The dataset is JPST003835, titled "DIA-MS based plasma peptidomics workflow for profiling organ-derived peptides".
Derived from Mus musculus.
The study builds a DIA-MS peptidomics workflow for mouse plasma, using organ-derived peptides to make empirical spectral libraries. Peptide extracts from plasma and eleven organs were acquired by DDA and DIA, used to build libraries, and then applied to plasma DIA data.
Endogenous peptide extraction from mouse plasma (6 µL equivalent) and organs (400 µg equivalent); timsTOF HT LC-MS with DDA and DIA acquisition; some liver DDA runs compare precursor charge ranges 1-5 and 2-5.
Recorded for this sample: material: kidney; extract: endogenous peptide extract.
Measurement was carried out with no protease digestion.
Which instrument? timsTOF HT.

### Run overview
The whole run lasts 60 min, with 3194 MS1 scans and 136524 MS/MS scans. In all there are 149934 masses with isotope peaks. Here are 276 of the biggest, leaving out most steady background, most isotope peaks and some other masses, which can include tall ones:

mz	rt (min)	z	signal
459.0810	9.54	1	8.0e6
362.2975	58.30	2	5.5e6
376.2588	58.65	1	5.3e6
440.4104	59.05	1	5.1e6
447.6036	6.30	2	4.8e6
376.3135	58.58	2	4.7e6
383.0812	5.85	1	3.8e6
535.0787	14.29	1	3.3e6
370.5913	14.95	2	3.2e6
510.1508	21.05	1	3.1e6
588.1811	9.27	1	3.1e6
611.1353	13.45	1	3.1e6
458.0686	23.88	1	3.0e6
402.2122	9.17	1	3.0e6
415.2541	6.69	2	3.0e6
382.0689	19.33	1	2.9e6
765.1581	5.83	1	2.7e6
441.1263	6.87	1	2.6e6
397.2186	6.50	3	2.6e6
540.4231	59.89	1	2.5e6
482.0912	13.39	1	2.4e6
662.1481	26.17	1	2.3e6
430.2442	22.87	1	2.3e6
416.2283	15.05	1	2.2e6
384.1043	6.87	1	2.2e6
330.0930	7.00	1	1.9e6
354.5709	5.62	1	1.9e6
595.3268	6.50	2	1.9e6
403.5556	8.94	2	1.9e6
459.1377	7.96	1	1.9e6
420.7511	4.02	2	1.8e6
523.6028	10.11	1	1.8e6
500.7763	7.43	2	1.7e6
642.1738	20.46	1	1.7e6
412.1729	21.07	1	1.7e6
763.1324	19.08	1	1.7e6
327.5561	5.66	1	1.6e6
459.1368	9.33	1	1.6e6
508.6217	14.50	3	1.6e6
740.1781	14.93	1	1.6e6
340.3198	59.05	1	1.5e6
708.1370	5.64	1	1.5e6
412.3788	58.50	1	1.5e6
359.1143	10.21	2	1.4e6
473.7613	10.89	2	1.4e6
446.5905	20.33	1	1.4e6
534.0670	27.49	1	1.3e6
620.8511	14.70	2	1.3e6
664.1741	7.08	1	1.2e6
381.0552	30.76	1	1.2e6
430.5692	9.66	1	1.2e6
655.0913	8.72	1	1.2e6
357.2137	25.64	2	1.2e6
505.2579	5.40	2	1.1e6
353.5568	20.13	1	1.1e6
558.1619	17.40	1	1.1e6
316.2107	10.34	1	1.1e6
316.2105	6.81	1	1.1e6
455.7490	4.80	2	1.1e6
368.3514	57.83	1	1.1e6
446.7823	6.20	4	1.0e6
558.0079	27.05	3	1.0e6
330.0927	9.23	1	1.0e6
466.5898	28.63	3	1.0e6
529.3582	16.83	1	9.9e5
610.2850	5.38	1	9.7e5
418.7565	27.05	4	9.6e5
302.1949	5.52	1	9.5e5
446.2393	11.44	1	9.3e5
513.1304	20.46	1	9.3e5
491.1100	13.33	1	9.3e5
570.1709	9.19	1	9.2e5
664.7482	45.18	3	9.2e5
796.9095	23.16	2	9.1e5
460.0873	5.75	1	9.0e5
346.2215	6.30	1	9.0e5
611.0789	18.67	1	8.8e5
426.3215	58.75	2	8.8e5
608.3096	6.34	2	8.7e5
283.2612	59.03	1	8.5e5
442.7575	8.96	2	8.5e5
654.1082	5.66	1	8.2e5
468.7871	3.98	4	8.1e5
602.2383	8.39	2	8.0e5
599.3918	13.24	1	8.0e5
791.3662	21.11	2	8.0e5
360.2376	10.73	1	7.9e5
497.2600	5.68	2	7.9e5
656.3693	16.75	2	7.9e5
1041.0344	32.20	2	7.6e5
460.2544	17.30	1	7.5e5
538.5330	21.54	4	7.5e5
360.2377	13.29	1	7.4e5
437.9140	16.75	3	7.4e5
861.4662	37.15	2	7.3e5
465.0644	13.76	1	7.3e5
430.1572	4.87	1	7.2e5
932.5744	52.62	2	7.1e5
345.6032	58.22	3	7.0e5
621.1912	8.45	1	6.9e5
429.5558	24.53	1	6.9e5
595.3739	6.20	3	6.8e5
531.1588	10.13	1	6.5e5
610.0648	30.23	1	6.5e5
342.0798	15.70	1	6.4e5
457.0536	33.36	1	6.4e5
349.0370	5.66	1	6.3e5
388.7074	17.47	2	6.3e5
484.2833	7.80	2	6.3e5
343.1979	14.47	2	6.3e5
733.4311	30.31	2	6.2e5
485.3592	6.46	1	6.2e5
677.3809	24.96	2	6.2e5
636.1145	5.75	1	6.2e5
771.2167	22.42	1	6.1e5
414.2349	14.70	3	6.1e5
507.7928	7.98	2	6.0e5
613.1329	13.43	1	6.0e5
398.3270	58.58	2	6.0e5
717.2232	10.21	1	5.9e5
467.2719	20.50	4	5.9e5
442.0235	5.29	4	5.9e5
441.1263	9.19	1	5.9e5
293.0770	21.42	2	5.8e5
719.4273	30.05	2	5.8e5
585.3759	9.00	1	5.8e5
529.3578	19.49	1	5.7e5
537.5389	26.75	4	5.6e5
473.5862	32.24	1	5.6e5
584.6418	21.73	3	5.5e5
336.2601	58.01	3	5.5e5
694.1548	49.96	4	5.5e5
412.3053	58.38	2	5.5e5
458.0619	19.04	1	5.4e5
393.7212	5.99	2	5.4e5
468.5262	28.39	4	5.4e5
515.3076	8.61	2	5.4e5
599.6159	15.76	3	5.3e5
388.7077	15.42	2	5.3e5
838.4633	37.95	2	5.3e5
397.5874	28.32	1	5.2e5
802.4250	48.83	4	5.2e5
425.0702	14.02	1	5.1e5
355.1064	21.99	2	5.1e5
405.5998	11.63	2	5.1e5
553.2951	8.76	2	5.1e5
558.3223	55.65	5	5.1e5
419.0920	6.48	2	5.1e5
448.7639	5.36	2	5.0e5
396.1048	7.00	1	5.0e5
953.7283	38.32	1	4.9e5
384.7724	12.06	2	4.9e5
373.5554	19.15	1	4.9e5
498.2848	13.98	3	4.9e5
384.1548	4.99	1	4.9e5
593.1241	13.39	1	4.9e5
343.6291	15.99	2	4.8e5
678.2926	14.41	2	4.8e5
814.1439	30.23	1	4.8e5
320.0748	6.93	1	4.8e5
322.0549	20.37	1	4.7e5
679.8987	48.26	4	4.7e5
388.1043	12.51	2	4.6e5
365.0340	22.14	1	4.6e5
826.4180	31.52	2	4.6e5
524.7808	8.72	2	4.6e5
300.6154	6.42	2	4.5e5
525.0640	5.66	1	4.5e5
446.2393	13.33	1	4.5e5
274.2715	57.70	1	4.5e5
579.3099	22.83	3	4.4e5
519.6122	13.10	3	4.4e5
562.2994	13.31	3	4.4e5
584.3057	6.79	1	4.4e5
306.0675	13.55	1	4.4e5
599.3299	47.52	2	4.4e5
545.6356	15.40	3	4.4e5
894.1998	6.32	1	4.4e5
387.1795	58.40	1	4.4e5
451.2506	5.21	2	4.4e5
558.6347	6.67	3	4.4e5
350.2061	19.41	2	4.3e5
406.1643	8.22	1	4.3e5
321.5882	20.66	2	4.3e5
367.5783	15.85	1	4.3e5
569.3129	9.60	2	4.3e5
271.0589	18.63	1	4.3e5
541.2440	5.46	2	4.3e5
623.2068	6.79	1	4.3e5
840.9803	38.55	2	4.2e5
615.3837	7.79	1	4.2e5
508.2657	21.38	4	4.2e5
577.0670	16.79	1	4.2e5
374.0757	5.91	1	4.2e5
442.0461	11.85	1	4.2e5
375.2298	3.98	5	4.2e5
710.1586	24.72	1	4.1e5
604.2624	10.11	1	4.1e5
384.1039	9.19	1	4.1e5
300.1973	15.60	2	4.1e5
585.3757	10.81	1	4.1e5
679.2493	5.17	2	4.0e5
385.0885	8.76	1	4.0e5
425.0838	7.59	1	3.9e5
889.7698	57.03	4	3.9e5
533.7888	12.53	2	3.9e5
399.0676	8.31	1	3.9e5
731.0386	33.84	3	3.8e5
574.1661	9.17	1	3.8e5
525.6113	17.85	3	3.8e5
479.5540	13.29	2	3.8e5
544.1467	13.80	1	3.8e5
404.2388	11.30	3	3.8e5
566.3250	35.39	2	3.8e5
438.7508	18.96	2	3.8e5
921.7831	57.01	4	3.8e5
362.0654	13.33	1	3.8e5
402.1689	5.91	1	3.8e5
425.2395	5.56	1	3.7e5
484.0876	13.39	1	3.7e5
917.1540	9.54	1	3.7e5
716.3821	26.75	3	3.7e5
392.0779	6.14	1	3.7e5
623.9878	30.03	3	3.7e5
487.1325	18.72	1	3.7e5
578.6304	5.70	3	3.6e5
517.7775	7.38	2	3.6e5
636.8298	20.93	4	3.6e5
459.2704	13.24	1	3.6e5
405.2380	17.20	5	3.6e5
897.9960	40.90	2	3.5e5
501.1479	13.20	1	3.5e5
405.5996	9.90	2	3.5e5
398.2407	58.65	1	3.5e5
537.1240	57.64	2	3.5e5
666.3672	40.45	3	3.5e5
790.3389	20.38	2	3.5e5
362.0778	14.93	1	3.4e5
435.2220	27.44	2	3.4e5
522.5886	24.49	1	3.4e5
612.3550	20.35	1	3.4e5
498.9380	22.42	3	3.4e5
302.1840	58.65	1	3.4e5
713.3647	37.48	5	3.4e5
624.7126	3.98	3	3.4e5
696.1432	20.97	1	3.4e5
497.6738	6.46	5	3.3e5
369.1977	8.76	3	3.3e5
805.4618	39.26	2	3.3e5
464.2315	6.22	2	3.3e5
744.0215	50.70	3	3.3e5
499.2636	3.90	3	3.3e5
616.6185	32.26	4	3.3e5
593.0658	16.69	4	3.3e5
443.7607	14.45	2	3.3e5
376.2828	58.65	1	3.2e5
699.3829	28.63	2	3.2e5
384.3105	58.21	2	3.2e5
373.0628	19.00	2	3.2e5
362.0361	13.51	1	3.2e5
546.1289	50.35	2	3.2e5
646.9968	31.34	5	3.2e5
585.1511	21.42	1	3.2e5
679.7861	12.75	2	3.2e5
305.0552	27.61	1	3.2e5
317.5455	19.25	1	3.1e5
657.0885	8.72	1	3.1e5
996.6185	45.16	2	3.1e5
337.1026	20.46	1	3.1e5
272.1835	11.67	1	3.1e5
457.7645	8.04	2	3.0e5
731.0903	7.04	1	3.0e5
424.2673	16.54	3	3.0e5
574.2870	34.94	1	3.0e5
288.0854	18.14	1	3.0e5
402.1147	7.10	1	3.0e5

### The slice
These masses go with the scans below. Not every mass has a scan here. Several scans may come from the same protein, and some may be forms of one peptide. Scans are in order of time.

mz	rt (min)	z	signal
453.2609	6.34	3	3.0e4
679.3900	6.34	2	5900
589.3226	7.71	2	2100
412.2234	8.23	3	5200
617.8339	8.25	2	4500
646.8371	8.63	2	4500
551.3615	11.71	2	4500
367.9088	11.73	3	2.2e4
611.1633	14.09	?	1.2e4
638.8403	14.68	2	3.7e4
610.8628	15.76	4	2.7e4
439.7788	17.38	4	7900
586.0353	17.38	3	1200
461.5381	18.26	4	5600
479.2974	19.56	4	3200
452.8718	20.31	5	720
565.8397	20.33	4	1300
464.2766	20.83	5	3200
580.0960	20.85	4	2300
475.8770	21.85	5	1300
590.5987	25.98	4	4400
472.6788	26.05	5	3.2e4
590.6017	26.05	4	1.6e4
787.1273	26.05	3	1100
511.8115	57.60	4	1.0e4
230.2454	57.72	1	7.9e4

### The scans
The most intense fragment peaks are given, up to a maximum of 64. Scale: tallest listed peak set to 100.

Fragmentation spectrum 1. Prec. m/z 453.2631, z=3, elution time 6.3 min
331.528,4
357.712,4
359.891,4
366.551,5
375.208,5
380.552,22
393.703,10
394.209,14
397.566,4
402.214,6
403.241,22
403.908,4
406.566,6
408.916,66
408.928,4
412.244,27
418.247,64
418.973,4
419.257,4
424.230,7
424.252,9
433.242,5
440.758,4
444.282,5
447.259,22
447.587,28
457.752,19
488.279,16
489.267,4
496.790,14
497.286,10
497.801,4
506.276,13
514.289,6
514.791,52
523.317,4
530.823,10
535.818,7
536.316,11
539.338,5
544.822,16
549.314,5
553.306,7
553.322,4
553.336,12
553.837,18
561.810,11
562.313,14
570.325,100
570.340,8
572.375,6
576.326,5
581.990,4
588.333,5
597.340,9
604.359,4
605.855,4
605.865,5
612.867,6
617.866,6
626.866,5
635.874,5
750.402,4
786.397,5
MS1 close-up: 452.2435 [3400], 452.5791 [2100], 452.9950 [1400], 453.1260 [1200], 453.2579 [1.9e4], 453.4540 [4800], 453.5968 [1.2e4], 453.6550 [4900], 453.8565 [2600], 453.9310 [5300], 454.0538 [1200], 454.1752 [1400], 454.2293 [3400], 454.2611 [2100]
Sequence: FPNRRDKPKLS
How sure: 99%
Identified fragments: {"b6 2+": 393.70, "y4": 444.28, "precursor-H2O 3+": 447.26, "precursor-NH3 3+": 447.59, "b7 2+": 457.75, "int RDKP": 497.29, "b8 2+": 506.28, "b9-NH3 2+": 561.81, "b9-NH3 2+ 13C": 562.31, "b9 2+": 570.33, "y5": 572.38, "y10-NH3 2+": 597.34, "y10 2+": 605.86, "b10-H2O 2+": 617.87, "b10 2+": 626.87, "b6": 786.40}

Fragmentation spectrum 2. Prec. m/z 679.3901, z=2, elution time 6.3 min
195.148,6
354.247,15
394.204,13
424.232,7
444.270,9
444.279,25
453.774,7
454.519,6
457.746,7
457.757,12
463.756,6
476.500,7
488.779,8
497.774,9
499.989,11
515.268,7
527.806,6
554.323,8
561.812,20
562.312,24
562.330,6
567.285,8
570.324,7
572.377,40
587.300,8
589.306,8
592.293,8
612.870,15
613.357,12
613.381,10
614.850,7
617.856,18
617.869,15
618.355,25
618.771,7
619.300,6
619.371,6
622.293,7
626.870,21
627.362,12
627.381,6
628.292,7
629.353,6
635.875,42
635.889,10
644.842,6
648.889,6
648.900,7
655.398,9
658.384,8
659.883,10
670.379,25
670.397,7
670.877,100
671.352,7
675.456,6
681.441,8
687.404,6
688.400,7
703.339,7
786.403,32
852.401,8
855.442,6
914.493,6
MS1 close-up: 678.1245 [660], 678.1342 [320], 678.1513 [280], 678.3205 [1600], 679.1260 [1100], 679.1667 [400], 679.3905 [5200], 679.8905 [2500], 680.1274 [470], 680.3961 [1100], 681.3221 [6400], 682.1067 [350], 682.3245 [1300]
Same neutral mass as scan 1, in a different charge state and at about the same time. The peaks in common include scan 1's b6, b7 2+, b9 2+, b10 2+, y4 and y5.
Sequence: FPNRRDKPKLS
How sure: 99%
Identified fragments: {"int KPK": 354.25, "y4": 444.28, "b7 2+": 457.75, "b8-NH3 2+": 497.77, "b4": 515.27, "b9-NH3 2+": 561.81, "b9-NH3 2+ 13C": 562.31, "b9 2+": 570.32, "y5": 572.38, "b10-H2O 2+": 617.86, "b10-NH3 2+": 618.36, "b10 2+": 626.87, "precursor-H2O 2+": 670.38, "precursor-NH3 2+": 670.88, "y6": 687.40, "b6": 786.40, "b7": 914.49}

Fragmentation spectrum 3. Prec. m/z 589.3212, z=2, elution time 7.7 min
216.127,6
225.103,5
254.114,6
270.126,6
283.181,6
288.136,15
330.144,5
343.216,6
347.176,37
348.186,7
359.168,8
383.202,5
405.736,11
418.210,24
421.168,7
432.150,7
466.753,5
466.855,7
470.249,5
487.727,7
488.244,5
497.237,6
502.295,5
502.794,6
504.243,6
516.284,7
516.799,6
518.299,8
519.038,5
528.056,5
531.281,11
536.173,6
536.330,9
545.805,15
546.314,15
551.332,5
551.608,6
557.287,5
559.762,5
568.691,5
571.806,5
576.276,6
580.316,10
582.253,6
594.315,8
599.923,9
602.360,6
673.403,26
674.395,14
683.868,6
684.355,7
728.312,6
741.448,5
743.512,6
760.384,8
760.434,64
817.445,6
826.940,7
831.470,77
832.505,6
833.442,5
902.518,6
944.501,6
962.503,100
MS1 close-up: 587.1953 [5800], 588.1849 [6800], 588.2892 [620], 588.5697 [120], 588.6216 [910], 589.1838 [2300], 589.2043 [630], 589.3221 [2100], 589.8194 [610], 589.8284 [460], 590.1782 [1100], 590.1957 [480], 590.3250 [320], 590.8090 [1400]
Sequence: SKMASATRVVQ
How sure: 99%
Identified fragments: {"b3-NH3": 330.14, "b3": 347.18, "b4": 418.21, "b9 2+": 466.75, "b10 2+": 516.28, "y10 2+": 545.81, "b6": 576.28, "precursor-H2O 2+": 580.32, "y5": 602.36, "y6": 673.40, "y7": 760.43, "y8": 831.47, "b8": 833.44, "y9-H2O": 944.50, "y9": 962.50}

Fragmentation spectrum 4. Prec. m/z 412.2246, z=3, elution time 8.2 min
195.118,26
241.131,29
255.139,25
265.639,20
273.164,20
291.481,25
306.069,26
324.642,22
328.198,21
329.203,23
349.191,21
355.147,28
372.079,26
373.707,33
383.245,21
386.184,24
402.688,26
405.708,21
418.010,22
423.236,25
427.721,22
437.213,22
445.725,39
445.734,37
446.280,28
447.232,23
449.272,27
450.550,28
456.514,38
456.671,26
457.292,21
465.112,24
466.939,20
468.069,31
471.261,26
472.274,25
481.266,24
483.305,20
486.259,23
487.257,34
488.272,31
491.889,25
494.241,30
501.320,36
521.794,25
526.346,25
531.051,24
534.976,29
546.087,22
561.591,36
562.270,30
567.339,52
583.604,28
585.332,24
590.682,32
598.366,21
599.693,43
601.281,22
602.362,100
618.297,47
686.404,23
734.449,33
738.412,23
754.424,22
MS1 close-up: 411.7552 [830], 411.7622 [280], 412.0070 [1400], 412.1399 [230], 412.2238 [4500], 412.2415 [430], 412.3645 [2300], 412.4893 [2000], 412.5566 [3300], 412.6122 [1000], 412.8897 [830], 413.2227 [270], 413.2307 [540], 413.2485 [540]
Sequence: GSKMASATRVVQ
How sure: 90%
Identified fragments: {"y6-H2O 2+": 328.20, "b4-H2O": 386.18, "b9-NH3 2+": 437.21, "b9 2+": 445.73, "y4-H2O": 483.31, "b10-H2O 2+": 486.26, "y4": 501.32, "b6": 562.27, "y5-NH3": 585.33, "y5": 602.36}

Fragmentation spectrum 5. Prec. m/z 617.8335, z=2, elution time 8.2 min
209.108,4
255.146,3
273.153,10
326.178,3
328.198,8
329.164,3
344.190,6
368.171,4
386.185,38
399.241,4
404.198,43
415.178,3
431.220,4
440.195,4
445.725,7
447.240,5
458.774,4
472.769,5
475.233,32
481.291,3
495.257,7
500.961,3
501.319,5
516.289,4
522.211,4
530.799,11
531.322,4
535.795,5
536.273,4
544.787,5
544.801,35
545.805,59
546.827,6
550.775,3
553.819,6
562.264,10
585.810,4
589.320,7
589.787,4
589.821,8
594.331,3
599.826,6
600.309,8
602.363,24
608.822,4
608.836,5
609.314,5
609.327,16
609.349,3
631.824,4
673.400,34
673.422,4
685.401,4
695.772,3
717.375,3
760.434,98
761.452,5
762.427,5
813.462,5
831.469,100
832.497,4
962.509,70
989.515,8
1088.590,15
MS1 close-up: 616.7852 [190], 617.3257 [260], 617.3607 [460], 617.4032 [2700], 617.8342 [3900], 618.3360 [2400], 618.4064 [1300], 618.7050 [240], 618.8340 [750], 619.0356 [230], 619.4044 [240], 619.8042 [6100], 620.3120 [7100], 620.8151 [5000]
The same neutral mass as scan 4, in a different charge state and at about the same time. Recurring here: scan 4's b6, b9 2+, y4 and y5.
Sequence: GSKMASATRVVQ
How sure: 99%
Identified fragments: {"b3-H2O": 255.15, "b3": 273.15, "y6-H2O 2+": 328.20, "b4-H2O": 386.19, "b4": 404.20, "b9 2+": 445.73, "a5": 447.24, "b5": 475.23, "b10 2+": 495.26, "y4": 501.32, "b11-H2O 2+": 535.80, "b11 2+": 544.80, "y10 2+": 545.81, "b6": 562.26, "y11 2+": 589.32, "y11 2+ 13C": 589.82, "y5": 602.36, "precursor-H2O 2+": 608.82, "precursor-NH3 2+": 609.31, "y6": 673.40, "y7": 760.43, "y8-H2O": 813.46, "y8": 831.47, "y9": 962.51, "b10": 989.52, "b11": 1088.59}

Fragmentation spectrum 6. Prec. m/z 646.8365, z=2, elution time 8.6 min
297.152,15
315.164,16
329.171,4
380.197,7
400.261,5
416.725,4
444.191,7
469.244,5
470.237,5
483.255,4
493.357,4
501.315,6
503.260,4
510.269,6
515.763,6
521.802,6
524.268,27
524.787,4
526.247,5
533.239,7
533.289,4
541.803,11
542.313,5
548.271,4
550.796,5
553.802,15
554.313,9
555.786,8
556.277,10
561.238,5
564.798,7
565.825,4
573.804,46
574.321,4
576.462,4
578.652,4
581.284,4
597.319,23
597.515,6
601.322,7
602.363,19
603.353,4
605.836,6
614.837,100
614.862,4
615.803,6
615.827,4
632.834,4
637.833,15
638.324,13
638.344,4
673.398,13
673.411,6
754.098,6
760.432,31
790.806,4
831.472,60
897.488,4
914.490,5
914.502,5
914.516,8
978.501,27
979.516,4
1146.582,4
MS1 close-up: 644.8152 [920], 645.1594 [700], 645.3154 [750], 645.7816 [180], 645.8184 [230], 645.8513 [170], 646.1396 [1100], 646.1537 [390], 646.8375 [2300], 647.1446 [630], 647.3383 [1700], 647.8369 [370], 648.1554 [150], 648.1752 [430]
Compared with scan 5, this peptide measures about 58.01 Da heavier. The peaks in common include scan 5's y4, y5, y6, y7 and y8. Shifted by that mass, divided by the ion's charge: that scan's b5 to 533.24, b10 2+ to 524.27, b11 to 1146.58, b11 2+ to 573.80.
Sequence: [Acetyl]-GSKM[Oxidation]ASATRVVQ
How sure: 99%
Identified fragments: {"b3-H2O": 297.15, "b3": 315.16, "b4-H2O": 444.19, "b5-CH4SO": 469.24, "y4": 501.32, "y10-CH4SO 2+": 521.80, "b10 2+": 524.27, "b5": 533.24, "y10 2+": 553.80, "b11-H2O 2+": 564.80, "b11 2+": 573.80, "y11 2+": 597.32, "y5": 602.36, "precursor-CH4SO 2+": 614.84, "precursor-H2O 2+": 637.83, "precursor-NH3 2+": 638.32, "y6": 673.40, "y7": 760.43, "y8": 831.47, "y9-CH4SO": 914.50, "y9": 978.50, "b11": 1146.58}

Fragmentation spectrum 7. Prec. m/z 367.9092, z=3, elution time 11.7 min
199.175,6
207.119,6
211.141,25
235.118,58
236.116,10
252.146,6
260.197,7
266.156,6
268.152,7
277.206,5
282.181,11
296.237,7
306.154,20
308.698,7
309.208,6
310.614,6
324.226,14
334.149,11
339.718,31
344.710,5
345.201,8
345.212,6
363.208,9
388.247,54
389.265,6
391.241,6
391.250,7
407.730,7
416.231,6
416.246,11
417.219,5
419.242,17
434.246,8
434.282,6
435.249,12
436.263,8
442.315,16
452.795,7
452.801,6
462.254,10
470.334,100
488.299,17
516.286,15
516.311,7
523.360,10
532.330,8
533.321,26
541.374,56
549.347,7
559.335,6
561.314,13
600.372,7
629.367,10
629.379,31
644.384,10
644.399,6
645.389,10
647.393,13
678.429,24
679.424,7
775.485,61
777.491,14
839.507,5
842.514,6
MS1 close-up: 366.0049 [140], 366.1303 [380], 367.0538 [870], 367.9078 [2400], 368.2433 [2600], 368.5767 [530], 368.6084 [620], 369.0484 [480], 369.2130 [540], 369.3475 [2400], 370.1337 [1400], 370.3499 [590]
Sequence: VVKPHAPLIK
How sure: 99%
Identified fragments: {"y2": 260.20, "int APL": 282.18, "int PHA": 306.15, "int PLI": 324.23, "y6 2+": 339.72, "y7 2+": 388.25, "int HAPL": 419.24, "y4": 470.33, "y5": 541.37, "int PHAPLI": 629.38, "y6": 678.43, "y7": 775.49, "b8": 842.51}

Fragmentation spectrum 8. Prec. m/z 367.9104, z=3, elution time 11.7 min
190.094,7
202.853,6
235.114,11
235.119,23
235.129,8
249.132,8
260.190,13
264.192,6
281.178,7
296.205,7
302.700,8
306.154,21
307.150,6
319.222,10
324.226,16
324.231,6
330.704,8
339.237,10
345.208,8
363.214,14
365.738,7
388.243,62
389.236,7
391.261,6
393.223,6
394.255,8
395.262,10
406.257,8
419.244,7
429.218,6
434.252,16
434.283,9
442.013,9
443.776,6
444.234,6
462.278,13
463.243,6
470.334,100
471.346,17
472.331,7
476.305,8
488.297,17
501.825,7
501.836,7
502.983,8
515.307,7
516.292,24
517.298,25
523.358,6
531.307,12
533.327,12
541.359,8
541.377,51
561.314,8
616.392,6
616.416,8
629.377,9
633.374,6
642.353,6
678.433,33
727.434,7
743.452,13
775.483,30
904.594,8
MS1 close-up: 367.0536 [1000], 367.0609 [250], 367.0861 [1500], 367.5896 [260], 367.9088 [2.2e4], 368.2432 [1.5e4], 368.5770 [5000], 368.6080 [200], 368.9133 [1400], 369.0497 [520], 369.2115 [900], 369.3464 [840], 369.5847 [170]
The same precursor as scan 7 and at about the same time. The peaks in common include scan 7's y4, y5, y6, y7 and y7 2+.
Sequence: VVKPHAPLIK
How sure: 99%
Identified fragments: {"b5 2+": 281.18, "int PHA": 306.15, "int PLI": 324.23, "int KPH": 363.21, "y7 2+": 388.24, "int KPHA": 434.25, "y8-NH3 2+": 443.78, "y4": 470.33, "y9 2+": 501.83, "int PHAPL": 516.29, "y5": 541.38, "int PHAPLI": 629.38, "y6": 678.43, "y7": 775.48}

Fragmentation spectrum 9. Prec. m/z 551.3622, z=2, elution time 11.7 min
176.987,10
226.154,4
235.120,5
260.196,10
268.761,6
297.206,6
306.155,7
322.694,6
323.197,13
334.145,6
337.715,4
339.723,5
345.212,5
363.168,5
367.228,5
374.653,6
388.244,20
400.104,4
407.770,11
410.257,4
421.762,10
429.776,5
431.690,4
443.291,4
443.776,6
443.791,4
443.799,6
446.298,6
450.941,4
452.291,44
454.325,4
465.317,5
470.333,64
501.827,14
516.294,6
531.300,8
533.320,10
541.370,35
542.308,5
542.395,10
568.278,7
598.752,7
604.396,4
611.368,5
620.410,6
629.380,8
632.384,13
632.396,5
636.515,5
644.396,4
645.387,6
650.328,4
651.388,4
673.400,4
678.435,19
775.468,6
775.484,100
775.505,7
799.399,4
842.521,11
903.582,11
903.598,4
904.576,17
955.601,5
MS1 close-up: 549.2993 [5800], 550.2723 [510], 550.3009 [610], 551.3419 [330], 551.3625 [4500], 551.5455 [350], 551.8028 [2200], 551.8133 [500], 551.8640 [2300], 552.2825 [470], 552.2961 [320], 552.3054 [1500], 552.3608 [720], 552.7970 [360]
The same neutral mass as scan 8, at another charge and at about the same time. Shared peaks include scan 8's y4, y5, y6, y7, y7 2+ and y9 2+.
Sequence: VVKPHAPLIK
How sure: 99%
Identified fragments: {"int KP": 226.15, "int PH": 235.12, "y2": 260.20, "int PHA": 306.16, "y6 2+": 339.72, "y7 2+": 388.24, "b8 2+": 421.76, "y8-NH3 2+": 443.78, "y8 2+": 452.29, "y4": 470.33, "y9 2+": 501.83, "int PHAPL": 516.29, "y5": 541.37, "a6": 604.40, "int PHAPLI": 629.38, "b6": 632.38, "y6": 678.44, "y7": 775.48, "b8": 842.52, "y8": 903.58, "b9": 955.60}

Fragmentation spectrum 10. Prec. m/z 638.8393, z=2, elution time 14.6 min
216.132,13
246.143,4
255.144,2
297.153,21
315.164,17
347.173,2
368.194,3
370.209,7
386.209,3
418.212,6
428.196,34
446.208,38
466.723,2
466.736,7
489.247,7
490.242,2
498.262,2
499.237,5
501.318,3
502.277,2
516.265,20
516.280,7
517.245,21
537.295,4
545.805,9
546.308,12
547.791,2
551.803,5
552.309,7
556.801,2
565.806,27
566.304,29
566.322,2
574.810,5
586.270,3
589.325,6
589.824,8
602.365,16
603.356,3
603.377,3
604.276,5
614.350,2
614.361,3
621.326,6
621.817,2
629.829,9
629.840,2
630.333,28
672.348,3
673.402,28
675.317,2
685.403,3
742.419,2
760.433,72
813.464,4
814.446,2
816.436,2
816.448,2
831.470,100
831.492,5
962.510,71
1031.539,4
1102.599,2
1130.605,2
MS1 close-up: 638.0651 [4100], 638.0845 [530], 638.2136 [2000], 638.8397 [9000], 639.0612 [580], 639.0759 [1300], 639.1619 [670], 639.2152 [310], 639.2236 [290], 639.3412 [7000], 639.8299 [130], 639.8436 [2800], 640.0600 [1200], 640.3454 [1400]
Relative to scan 6, the neutral mass is about 15.99 Da lighter. The peaks in common include that scan's b3, y4, y5, y6, y7 and y8. Shifted by that mass, divided by the ion's charge: that scan's b5 to 517.25, b10 2+ to 516.27, b11 to 1130.61, b11 2+ to 565.81, y9 to 962.51.
Sequence: [Acetyl]-GSKMASATRVVQ
How sure: 99%
Identified fragments: {"int SK": 216.13, "y2": 246.14, "b3-H2O": 297.15, "b3": 315.16, "int SKM": 347.17, "a4": 418.21, "b4-H2O": 428.20, "b4": 446.21, "b9 2+": 466.74, "a5": 489.25, "b5-H2O": 499.24, "y4": 501.32, "b10 2+": 516.27, "b5": 517.25, "y10-NH3 2+": 537.30, "y10 2+": 545.81, "y10 2+ 13C": 546.31, "b11-H2O 2+": 556.80, "b11 2+": 565.81, "b11 2+ 13C": 566.30, "b6-H2O": 586.27, "y11 2+": 589.33, "y11 2+ 13C": 589.82, "y5": 602.37, "b6": 604.28, "precursor-H2O 2+": 629.83, "precursor-NH3 2+": 630.33, "y6": 673.40, "b7": 675.32, "y7-H2O": 742.42, "y7": 760.43, "y8-H2O": 813.46, "y8-NH3": 814.45, "y8": 831.47, "y9": 962.51, "b10": 1031.54, "a11": 1102.60, "b11": 1130.61}

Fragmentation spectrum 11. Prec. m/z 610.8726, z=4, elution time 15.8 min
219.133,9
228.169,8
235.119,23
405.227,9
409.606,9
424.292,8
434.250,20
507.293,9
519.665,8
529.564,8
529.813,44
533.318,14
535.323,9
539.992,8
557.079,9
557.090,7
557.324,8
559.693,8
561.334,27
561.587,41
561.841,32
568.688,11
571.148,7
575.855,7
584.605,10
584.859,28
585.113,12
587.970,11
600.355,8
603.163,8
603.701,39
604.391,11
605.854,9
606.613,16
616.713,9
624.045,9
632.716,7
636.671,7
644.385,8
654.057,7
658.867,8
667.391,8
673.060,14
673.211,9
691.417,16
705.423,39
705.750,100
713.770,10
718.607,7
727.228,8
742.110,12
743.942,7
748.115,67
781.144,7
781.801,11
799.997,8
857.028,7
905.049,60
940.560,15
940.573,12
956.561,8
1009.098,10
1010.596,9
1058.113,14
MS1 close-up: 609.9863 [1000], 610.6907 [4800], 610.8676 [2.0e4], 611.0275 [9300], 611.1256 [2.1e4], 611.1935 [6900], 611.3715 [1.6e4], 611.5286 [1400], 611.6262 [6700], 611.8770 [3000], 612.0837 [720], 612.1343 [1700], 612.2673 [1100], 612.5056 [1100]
Sequence: VVKPHAPLIKFPNRRDKPKLS
How sure: 99%
Identified fragments: {"y2": 219.13, "b4": 424.29, "int KPHA": 434.25, "b14 3+": 533.32, "y9 2+": 557.32, "y19 4+": 561.33, "y19 4+ 13C": 561.59, "y19 4+ 13C2": 561.84, "y15 3+": 603.70, "y10 2+": 605.85, "precursor-NH3 4+": 606.61, "y17 3+": 673.06, "y18 3+": 705.42, "y19 3+": 748.12, "y20 3+": 781.14, "y15 2+": 905.05, "y16 2+": 940.56, "y17 2+": 1009.10}

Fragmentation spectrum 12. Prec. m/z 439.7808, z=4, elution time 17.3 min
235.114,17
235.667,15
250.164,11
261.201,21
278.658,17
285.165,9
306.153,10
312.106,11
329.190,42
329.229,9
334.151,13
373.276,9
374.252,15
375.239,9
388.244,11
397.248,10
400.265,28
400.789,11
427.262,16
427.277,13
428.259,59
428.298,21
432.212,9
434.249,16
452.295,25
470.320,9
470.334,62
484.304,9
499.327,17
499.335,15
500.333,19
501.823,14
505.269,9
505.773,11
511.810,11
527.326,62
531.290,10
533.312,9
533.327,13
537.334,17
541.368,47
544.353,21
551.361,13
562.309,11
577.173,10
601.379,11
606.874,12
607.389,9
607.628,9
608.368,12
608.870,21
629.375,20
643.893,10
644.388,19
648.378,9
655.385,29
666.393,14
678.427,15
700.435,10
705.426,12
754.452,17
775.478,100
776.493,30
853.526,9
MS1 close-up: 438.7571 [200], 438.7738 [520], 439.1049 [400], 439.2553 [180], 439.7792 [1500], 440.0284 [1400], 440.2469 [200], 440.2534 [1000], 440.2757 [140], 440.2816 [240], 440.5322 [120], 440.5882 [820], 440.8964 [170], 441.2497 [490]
Compared with scan 9, the neutral mass is about 654.38 Da heavier. The peaks in common include scan 9's y4, y5, y6, y7, y7 2+, y8 2+ and y9 2+.
Sequence: ATRVVQVVKPHAPLIK
How sure: 99%
Identified fragments: {"y4 2+": 235.67, "int PHA": 306.15, "b3": 329.19, "y3": 373.28, "y7 2+": 388.24, "a4": 400.27, "b8 2+": 427.26, "b4": 428.26, "int KPHA": 434.25, "y8 2+": 452.30, "y4": 470.33, "a5": 499.34, "y9 2+": 501.82, "b5": 527.33, "b15 3+": 537.33, "y5": 541.37, "y10 2+": 551.36, "y11-NH3 2+": 606.87, "b11 2+": 608.37, "int PHAPLI": 629.38, "b12 2+": 643.89, "b6": 655.39, "y6": 678.43, "b7": 754.45, "y7": 775.48, "b8": 853.53}

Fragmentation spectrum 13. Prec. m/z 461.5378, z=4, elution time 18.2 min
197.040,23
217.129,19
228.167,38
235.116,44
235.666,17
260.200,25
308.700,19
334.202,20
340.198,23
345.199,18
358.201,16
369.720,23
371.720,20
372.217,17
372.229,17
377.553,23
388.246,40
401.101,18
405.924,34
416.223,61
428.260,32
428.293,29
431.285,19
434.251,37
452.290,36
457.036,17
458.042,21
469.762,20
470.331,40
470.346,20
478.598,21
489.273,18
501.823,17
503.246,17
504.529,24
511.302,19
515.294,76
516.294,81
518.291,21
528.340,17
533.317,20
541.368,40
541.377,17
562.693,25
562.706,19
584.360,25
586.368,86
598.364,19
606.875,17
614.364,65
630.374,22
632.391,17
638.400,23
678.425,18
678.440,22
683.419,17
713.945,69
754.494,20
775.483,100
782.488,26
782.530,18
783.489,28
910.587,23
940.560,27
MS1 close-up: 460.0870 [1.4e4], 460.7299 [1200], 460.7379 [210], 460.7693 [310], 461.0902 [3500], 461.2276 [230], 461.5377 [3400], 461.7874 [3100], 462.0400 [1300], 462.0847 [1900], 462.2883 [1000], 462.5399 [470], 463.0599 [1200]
Compared with scan 12, this peptide measures about 87.03 Da heavier. Shared peaks include that scan's y4, y5, y6, y7, y7 2+, y8 2+ and y9 2+. Shifted by that mass: that scan's b3 to 416.22 (b4 here), b4 to 515.29 (b5 here), b5 to 614.36 (b6 here), b8 to 940.56 (b9 here).
Sequence: SATRVVQVVKPHAPLIK
How sure: 99%
Identified fragments: {"y2": 260.20, "b7 2+": 371.72, "y7 2+": 388.25, "b4": 416.22, "int ATRV": 428.26, "int KPHA": 434.25, "y8 2+": 452.29, "precursor-H2O 4+": 457.04, "y4": 470.33, "y9 2+": 501.82, "b5": 515.29, "int PHAPL": 516.29, "y5": 541.37, "a6": 586.37, "y11-NH3 2+": 606.88, "b6": 614.36, "y6": 678.43, "y7": 775.48, "b9": 940.56}

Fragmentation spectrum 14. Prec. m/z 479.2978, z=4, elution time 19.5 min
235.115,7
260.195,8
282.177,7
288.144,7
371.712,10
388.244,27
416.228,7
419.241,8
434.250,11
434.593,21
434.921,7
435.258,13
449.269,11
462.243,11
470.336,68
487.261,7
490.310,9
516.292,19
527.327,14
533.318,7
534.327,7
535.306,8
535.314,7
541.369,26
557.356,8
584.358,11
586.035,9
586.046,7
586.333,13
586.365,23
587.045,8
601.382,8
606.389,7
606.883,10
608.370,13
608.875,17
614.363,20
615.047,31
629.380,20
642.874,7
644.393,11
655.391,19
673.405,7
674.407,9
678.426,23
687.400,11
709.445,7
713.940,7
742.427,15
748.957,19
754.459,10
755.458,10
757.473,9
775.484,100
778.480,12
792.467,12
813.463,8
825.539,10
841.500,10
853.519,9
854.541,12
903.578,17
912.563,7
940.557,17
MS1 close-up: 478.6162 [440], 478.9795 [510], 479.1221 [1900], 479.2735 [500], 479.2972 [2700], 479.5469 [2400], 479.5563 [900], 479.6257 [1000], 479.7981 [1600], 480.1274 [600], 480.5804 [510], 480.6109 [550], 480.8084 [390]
Against scan 13, the neutral mass is about 71.04 Da heavier. The peaks in common include that scan's y2, y4, y5, y6, y7 and y7 2+. Moved by the same mass: scan 13's b4 to 487.26 (b5 here), b5 to 586.33 (b6 here).
Sequence: ASATRVVQVVKPHAPLIK
How sure: 99%
Identified fragments: {"y2": 260.20, "y7 2+": 388.24, "int HAPL": 419.24, "int KPHA": 434.25, "y4": 470.34, "b5": 487.26, "int PHAPL": 516.29, "y5": 541.37, "y16 3+": 586.04, "b6": 586.33, "y11-NH3 2+": 606.88, "y17 3+": 615.05, "int PHAPLI": 629.38, "y6": 678.43, "b13 2+": 687.40, "y7": 775.48, "b8": 813.46, "y8": 903.58}

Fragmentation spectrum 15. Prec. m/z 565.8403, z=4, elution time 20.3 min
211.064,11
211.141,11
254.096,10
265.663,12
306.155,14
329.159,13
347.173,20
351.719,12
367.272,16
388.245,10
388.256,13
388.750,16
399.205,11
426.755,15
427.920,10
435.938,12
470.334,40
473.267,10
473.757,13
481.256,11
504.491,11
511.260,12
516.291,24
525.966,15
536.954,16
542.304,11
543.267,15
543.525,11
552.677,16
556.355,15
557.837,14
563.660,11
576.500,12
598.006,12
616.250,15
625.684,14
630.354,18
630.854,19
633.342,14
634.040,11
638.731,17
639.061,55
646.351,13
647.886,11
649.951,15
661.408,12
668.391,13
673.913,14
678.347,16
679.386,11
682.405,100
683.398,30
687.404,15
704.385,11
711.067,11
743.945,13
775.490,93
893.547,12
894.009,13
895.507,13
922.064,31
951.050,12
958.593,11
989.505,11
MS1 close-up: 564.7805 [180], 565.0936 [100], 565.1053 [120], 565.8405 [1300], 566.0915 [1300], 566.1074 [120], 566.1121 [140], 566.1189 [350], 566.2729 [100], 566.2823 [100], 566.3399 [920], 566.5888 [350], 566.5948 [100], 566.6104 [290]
Against scan 14, the neutral mass is about 346.17 Da heavier. Shared peaks include that scan's y4, y7 and y7 2+.
Sequence: SKMASATRVVQVVKPHAPLIK
How sure: 90%
Identified fragments: {"int PHA": 306.16, "b3-H2O": 329.16, "b3": 347.17, "y7 2+": 388.25, "y4": 470.33, "b10 2+": 516.29, "y18 3+": 638.73, "y6-NH3": 661.41, "b13 2+": 679.39, "y19 3+": 682.41, "y7": 775.49, "y17 2+": 922.06}

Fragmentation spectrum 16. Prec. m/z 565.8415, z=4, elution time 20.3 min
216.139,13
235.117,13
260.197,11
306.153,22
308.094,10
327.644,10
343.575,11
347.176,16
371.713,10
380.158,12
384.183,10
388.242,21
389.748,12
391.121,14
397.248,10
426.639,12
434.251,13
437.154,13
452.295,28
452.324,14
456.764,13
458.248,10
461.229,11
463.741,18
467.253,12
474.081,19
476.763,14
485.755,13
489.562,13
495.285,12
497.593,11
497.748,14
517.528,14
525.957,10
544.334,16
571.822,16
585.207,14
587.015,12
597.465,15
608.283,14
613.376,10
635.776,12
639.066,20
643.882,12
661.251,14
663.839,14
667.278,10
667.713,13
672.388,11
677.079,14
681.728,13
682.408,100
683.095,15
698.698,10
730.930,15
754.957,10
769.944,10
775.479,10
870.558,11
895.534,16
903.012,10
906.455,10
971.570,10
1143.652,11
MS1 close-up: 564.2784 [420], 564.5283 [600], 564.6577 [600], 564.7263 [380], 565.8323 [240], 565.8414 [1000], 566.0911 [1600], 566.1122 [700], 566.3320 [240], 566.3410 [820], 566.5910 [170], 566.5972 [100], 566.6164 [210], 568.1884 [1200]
Same precursor as scan 15 and at about the same time. The peaks in common include scan 15's b3, y7, y7 2+ and y19 3+.
Sequence: SKMASATRVVQVVKPHAPLIK
How sure: 90%
Identified fragments: {"b2": 216.14, "y2": 260.20, "b3": 347.18, "y7 2+": 388.24, "int KPHA": 434.25, "y8 2+": 452.30, "y4-H2O": 452.32, "b9-NH3 2+": 458.25, "b19 3+": 667.71, "y19 3+": 682.41, "y7": 775.48}

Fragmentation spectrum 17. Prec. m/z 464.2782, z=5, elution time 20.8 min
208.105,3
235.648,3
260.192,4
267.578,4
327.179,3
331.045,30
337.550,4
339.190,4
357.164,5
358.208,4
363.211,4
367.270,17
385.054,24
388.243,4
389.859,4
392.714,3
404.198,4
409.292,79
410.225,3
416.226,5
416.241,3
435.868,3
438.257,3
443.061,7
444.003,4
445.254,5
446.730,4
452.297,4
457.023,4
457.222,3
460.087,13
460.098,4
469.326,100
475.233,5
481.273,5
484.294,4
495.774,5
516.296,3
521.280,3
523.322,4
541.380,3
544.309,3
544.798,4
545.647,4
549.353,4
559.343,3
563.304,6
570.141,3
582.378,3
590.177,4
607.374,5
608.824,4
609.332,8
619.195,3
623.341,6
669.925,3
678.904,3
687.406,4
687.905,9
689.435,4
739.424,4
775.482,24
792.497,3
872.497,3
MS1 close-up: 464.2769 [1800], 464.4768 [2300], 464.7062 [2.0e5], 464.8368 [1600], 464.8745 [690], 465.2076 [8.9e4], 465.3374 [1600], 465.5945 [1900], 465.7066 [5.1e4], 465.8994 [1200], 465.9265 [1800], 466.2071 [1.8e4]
Against scan 16, the neutral mass is about 57.02 Da heavier. Recurring here: that scan's y2, y7, y7 2+ and y8 2+. Moved by the same mass: scan 16's b3 to 404.20 (b4 here).
Sequence: GSKMASATRVVQVVKPHAPLIK
How sure: 90%
Identified fragments: {"y2": 260.19, "y7 2+": 388.24, "b4": 404.20, "y8 2+": 452.30, "b5-H2O": 457.22, "b5": 475.23, "y5": 541.38, "b11 2+": 544.80, "b12 2+": 608.82, "y7": 775.48, "y14 2+": 792.50}

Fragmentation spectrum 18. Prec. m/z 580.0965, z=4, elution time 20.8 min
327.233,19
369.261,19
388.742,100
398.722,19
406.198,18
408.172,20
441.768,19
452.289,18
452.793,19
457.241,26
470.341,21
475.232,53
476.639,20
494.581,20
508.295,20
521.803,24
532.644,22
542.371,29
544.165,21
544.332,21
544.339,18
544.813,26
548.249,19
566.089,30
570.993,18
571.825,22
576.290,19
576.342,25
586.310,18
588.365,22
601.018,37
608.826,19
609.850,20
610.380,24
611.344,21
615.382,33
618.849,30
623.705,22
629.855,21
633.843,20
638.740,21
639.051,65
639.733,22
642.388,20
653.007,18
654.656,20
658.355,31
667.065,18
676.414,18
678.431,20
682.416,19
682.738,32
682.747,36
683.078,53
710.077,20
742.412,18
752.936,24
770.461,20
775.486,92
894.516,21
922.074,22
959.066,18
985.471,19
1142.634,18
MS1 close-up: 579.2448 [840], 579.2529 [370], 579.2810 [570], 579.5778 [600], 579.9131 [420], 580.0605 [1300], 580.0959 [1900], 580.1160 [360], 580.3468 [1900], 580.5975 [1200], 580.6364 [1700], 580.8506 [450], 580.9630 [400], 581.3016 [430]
Same neutral mass as scan 17, at another charge and at about the same time. Recurring here: scan 17's b5, b12 2+, y7 and y8 2+.
Sequence: GSKMASATRVVQVVKPHAPLIK
How sure: 90%
Identified fragments: {"y8 2+": 452.29, "y8 2+ 13C": 452.79, "y4": 470.34, "b5": 475.23, "y13 3+": 476.64, "b12 2+": 608.83, "y11 2+": 615.38, "b13 2+": 658.36, "y6": 678.43, "y19 3+": 682.42, "y19 3+ 13C": 682.75, "y19 3+ 13C2": 683.08, "y7": 775.49, "y17 2+": 922.07}

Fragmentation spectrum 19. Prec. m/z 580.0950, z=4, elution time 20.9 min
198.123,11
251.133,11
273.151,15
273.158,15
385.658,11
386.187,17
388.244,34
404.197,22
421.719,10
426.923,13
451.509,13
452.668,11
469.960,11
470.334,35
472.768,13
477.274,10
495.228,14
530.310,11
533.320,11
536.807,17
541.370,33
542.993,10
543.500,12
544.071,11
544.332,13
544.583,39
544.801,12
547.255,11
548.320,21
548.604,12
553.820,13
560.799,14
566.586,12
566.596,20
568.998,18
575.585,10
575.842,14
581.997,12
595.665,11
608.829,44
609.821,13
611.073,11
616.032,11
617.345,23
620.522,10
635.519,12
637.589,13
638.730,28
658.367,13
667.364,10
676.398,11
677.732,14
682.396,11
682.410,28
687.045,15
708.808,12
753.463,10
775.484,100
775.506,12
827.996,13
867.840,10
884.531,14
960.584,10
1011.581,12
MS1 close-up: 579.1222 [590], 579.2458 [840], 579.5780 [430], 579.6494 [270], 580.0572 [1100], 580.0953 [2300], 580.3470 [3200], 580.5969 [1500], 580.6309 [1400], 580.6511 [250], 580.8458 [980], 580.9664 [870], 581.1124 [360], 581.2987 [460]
The same neutral mass as scan 17, in a different charge state and at about the same time. Recurring here: scan 17's b4, b11 2+, b12 2+, y5, y7 and y7 2+.
Sequence: GSKMASATRVVQVVKPHAPLIK
How sure: 90%
Identified fragments: {"b3": 273.16, "b4-H2O": 386.19, "y7 2+": 388.24, "b4": 404.20, "y4": 470.33, "y5": 541.37, "b11 2+": 544.80, "precursor-H2O 4+": 575.59, "precursor-NH3 4+": 575.84, "b12 2+": 608.83, "y18 3+": 638.73, "b13 2+": 658.37, "y19 3+": 682.41, "y7": 775.48}

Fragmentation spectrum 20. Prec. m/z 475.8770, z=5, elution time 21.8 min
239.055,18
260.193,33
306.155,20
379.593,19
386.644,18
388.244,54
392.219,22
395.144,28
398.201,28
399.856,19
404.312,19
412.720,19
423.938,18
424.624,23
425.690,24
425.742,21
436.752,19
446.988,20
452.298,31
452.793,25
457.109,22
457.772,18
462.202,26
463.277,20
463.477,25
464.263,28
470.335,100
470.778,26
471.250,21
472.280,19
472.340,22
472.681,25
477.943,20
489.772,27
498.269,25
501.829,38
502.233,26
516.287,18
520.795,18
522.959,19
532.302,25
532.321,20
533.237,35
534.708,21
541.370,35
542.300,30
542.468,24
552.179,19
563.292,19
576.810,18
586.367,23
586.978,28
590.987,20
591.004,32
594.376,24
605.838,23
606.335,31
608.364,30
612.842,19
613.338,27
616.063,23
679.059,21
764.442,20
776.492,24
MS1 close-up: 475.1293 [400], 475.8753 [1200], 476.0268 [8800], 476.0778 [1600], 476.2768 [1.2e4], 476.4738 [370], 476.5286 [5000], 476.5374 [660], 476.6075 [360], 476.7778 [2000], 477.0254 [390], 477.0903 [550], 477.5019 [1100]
Against scan 18, the neutral mass is about 57.99 Da heavier. The peaks in common include scan 18's y4 and y8 2+. Moved by the same mass: that scan's b5 to 533.24.
Sequence: [Acetyl]-GSKM[Oxidation]ASATRVVQVVKPHAPLIK
How sure: 90%
Identified fragments: {"y2": 260.19, "int PHA": 306.16, "y7 2+": 388.24, "b4-CH4SO": 398.20, "y8 2+": 452.30, "b4": 462.20, "y4": 470.34, "precursor-H2O 5+": 472.28, "y9 2+": 501.83, "b5": 533.24, "y5": 541.37}

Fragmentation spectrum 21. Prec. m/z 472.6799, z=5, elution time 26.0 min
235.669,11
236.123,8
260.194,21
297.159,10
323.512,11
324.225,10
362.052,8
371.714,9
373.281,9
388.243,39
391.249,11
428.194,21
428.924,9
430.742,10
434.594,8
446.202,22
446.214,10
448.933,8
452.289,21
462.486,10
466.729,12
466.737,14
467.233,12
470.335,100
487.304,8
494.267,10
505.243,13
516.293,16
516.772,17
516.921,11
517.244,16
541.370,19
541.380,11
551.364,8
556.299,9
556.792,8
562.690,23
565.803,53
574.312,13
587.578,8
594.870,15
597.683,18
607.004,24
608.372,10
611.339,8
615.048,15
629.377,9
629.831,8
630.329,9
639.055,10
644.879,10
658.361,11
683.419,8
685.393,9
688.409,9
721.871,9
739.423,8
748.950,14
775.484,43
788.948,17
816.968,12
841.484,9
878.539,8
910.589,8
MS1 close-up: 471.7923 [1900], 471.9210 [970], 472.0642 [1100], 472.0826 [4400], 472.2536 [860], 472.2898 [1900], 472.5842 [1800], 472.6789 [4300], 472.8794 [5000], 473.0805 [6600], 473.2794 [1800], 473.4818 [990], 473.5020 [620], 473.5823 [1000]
Compared with scan 20, this peptide measures about 15.99 Da lighter. Shared peaks include that scan's y2, y4, y5, y7 2+ and y8 2+. Moved by the same mass: that scan's b5 to 517.24.
Sequence: [Acetyl]-GSKMASATRVVQVVKPHAPLIK
How sure: 99%
Identified fragments: {"y4 2+": 235.67, "y2": 260.19, "b3-H2O": 297.16, "int PLI": 324.23, "y3": 373.28, "y7 2+": 388.24, "b4-H2O": 428.19, "b4": 446.20, "y8 2+": 452.29, "b9 2+": 466.74, "y4": 470.34, "int PHAPL": 516.29, "b5": 517.24, "y5": 541.37, "y10 2+": 551.36, "b11-H2O 2+": 556.79, "b11 2+": 565.80, "b17 3+": 607.00, "y17 3+": 615.05, "int PHAPLI": 629.38, "b12 2+": 629.83, "b12 2+ 13C": 630.33, "y7": 775.48, "b16 2+": 841.48, "y16 2+": 878.54}

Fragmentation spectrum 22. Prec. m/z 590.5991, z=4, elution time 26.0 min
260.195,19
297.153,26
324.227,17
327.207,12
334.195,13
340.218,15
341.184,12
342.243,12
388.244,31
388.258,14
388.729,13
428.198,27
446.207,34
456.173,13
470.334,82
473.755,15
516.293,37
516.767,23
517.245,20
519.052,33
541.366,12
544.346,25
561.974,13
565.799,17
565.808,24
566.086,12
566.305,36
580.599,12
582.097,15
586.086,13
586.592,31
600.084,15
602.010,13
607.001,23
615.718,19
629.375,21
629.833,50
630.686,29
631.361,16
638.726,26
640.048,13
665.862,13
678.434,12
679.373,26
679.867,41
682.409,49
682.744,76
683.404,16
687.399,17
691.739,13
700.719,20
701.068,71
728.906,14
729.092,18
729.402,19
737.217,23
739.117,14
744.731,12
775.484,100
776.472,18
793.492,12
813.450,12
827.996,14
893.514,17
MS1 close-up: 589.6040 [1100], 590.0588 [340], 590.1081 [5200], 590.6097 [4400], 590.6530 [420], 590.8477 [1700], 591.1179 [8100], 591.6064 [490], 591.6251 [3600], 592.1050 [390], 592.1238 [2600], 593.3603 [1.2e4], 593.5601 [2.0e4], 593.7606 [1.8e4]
The same neutral mass as scan 21, at another charge and at about the same time. Recurring here: scan 21's b11 2+, b12 2+, b17 3+, y2, y4, y5, y7 and y7 2+.
Sequence: [Acetyl]-GSKMASATRVVQVVKPHAPLIK
How sure: 99%
Identified fragments: {"y2": 260.20, "b3-H2O": 297.15, "int PLI": 324.23, "y7 2+": 388.24, "b4-H2O": 428.20, "b4": 446.21, "y4": 470.33, "int PHAPL": 516.29, "b5": 517.25, "y5": 541.37, "b11 2+": 565.80, "precursor-H2O 4+": 586.09, "b17 3+": 607.00, "int PHAPLI": 629.38, "b12 2+": 629.83, "b18 3+": 630.69, "y18 3+": 638.73, "y6": 678.43, "b13 2+": 679.37, "y19 3+": 682.41, "y19 3+ 13C": 682.74, "b20 3+": 700.72, "b14 2+": 728.91, "b14 2+ 13C": 729.40, "y7": 775.48}

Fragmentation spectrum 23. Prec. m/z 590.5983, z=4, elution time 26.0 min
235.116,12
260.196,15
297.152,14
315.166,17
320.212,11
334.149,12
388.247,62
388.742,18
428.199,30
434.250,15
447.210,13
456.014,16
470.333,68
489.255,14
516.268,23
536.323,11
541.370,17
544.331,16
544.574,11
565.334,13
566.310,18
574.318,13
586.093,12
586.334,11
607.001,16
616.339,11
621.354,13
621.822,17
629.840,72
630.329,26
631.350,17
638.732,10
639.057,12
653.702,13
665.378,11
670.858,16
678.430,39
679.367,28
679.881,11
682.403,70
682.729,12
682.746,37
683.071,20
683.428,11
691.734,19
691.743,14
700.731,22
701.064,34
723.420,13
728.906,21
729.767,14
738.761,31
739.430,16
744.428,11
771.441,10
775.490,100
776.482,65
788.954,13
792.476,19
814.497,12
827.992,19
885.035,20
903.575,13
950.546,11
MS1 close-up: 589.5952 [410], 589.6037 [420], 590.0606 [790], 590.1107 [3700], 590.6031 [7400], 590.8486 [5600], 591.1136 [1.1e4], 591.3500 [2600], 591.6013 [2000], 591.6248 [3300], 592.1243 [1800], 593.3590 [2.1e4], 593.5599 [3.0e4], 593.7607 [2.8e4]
Same neutral mass as scan 21, in a different charge state and at about the same time. The peaks in common include that scan's b12 2+, b17 3+, y2, y4, y5, y7 and y7 2+.
Sequence: [Acetyl]-GSKMASATRVVQVVKPHAPLIK
How sure: 99%
Identified fragments: {"y2": 260.20, "b3-H2O": 297.15, "b3": 315.17, "y7 2+": 388.25, "b4-H2O": 428.20, "int KPHA": 434.25, "y4": 470.33, "b10 2+": 516.27, "y5": 541.37, "precursor-H2O 4+": 586.09, "precursor-NH3 4+": 586.33, "b17 3+": 607.00, "b12 2+": 629.84, "y18 3+": 638.73, "b13-NH3 2+": 670.86, "y6": 678.43, "b13 2+": 679.37, "y19 3+": 682.40, "b20 3+": 700.73, "b20 3+ 13C": 701.06, "b14 2+": 728.91, "y7": 775.49, "y8": 903.58}

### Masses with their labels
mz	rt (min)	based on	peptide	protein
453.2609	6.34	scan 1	FPNRRDKPKLS	Kgd4
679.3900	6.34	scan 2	FPNRRDKPKLS	Kgd4
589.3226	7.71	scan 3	SKMASATRVVQ	Kgd4
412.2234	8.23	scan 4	GSKMASATRVVQ	Kgd4
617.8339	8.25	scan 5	GSKMASATRVVQ	Kgd4
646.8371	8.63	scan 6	[Acetyl]-GSKM[Oxidation]ASATRVVQ	Kgd4
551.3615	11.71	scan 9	VVKPHAPLIK	Kgd4
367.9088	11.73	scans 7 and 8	VVKPHAPLIK	Kgd4
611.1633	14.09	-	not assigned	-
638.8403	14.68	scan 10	[Acetyl]-GSKMASATRVVQ	Kgd4
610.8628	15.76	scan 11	VVKPHAPLIKFPNRRDKPKLS	Kgd4
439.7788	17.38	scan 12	ATRVVQVVKPHAPLIK	Kgd4
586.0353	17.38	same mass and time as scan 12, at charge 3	ATRVVQVVKPHAPLIK	Kgd4
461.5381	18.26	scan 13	SATRVVQVVKPHAPLIK	Kgd4
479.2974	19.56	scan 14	ASATRVVQVVKPHAPLIK	Kgd4
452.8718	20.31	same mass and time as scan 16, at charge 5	SKMASATRVVQVVKPHAPLIK	Kgd4
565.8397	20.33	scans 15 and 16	SKMASATRVVQVVKPHAPLIK	Kgd4
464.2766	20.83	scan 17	GSKMASATRVVQVVKPHAPLIK	Kgd4
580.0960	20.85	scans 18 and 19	GSKMASATRVVQVVKPHAPLIK	Kgd4
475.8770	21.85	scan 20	[Acetyl]-GSKM[Oxidation]ASATRVVQVVKPHAPLIK	Kgd4
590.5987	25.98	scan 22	[Acetyl]-GSKMASATRVVQVVKPHAPLIK	Kgd4
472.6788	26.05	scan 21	[Acetyl]-GSKMASATRVVQVVKPHAPLIK	Kgd4
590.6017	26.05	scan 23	[Acetyl]-GSKMASATRVVQVVKPHAPLIK	Kgd4
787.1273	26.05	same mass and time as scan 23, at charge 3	[Acetyl]-GSKMASATRVVQVVKPHAPLIK	Kgd4
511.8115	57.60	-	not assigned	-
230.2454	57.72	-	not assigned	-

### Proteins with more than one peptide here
- Scans 1, 2, 3, 4, 5, 6, 7, 8, 9, 10, 11, 12, 13, 14, 15, 16, 17, 18, 19, 20, 21, 22 and 23: 10 peptides of Alpha-ketoglutarate dehydrogenase component 4 (Kgd4, Q9CQX8). These scans cover residues 2-34 of its 102 residues.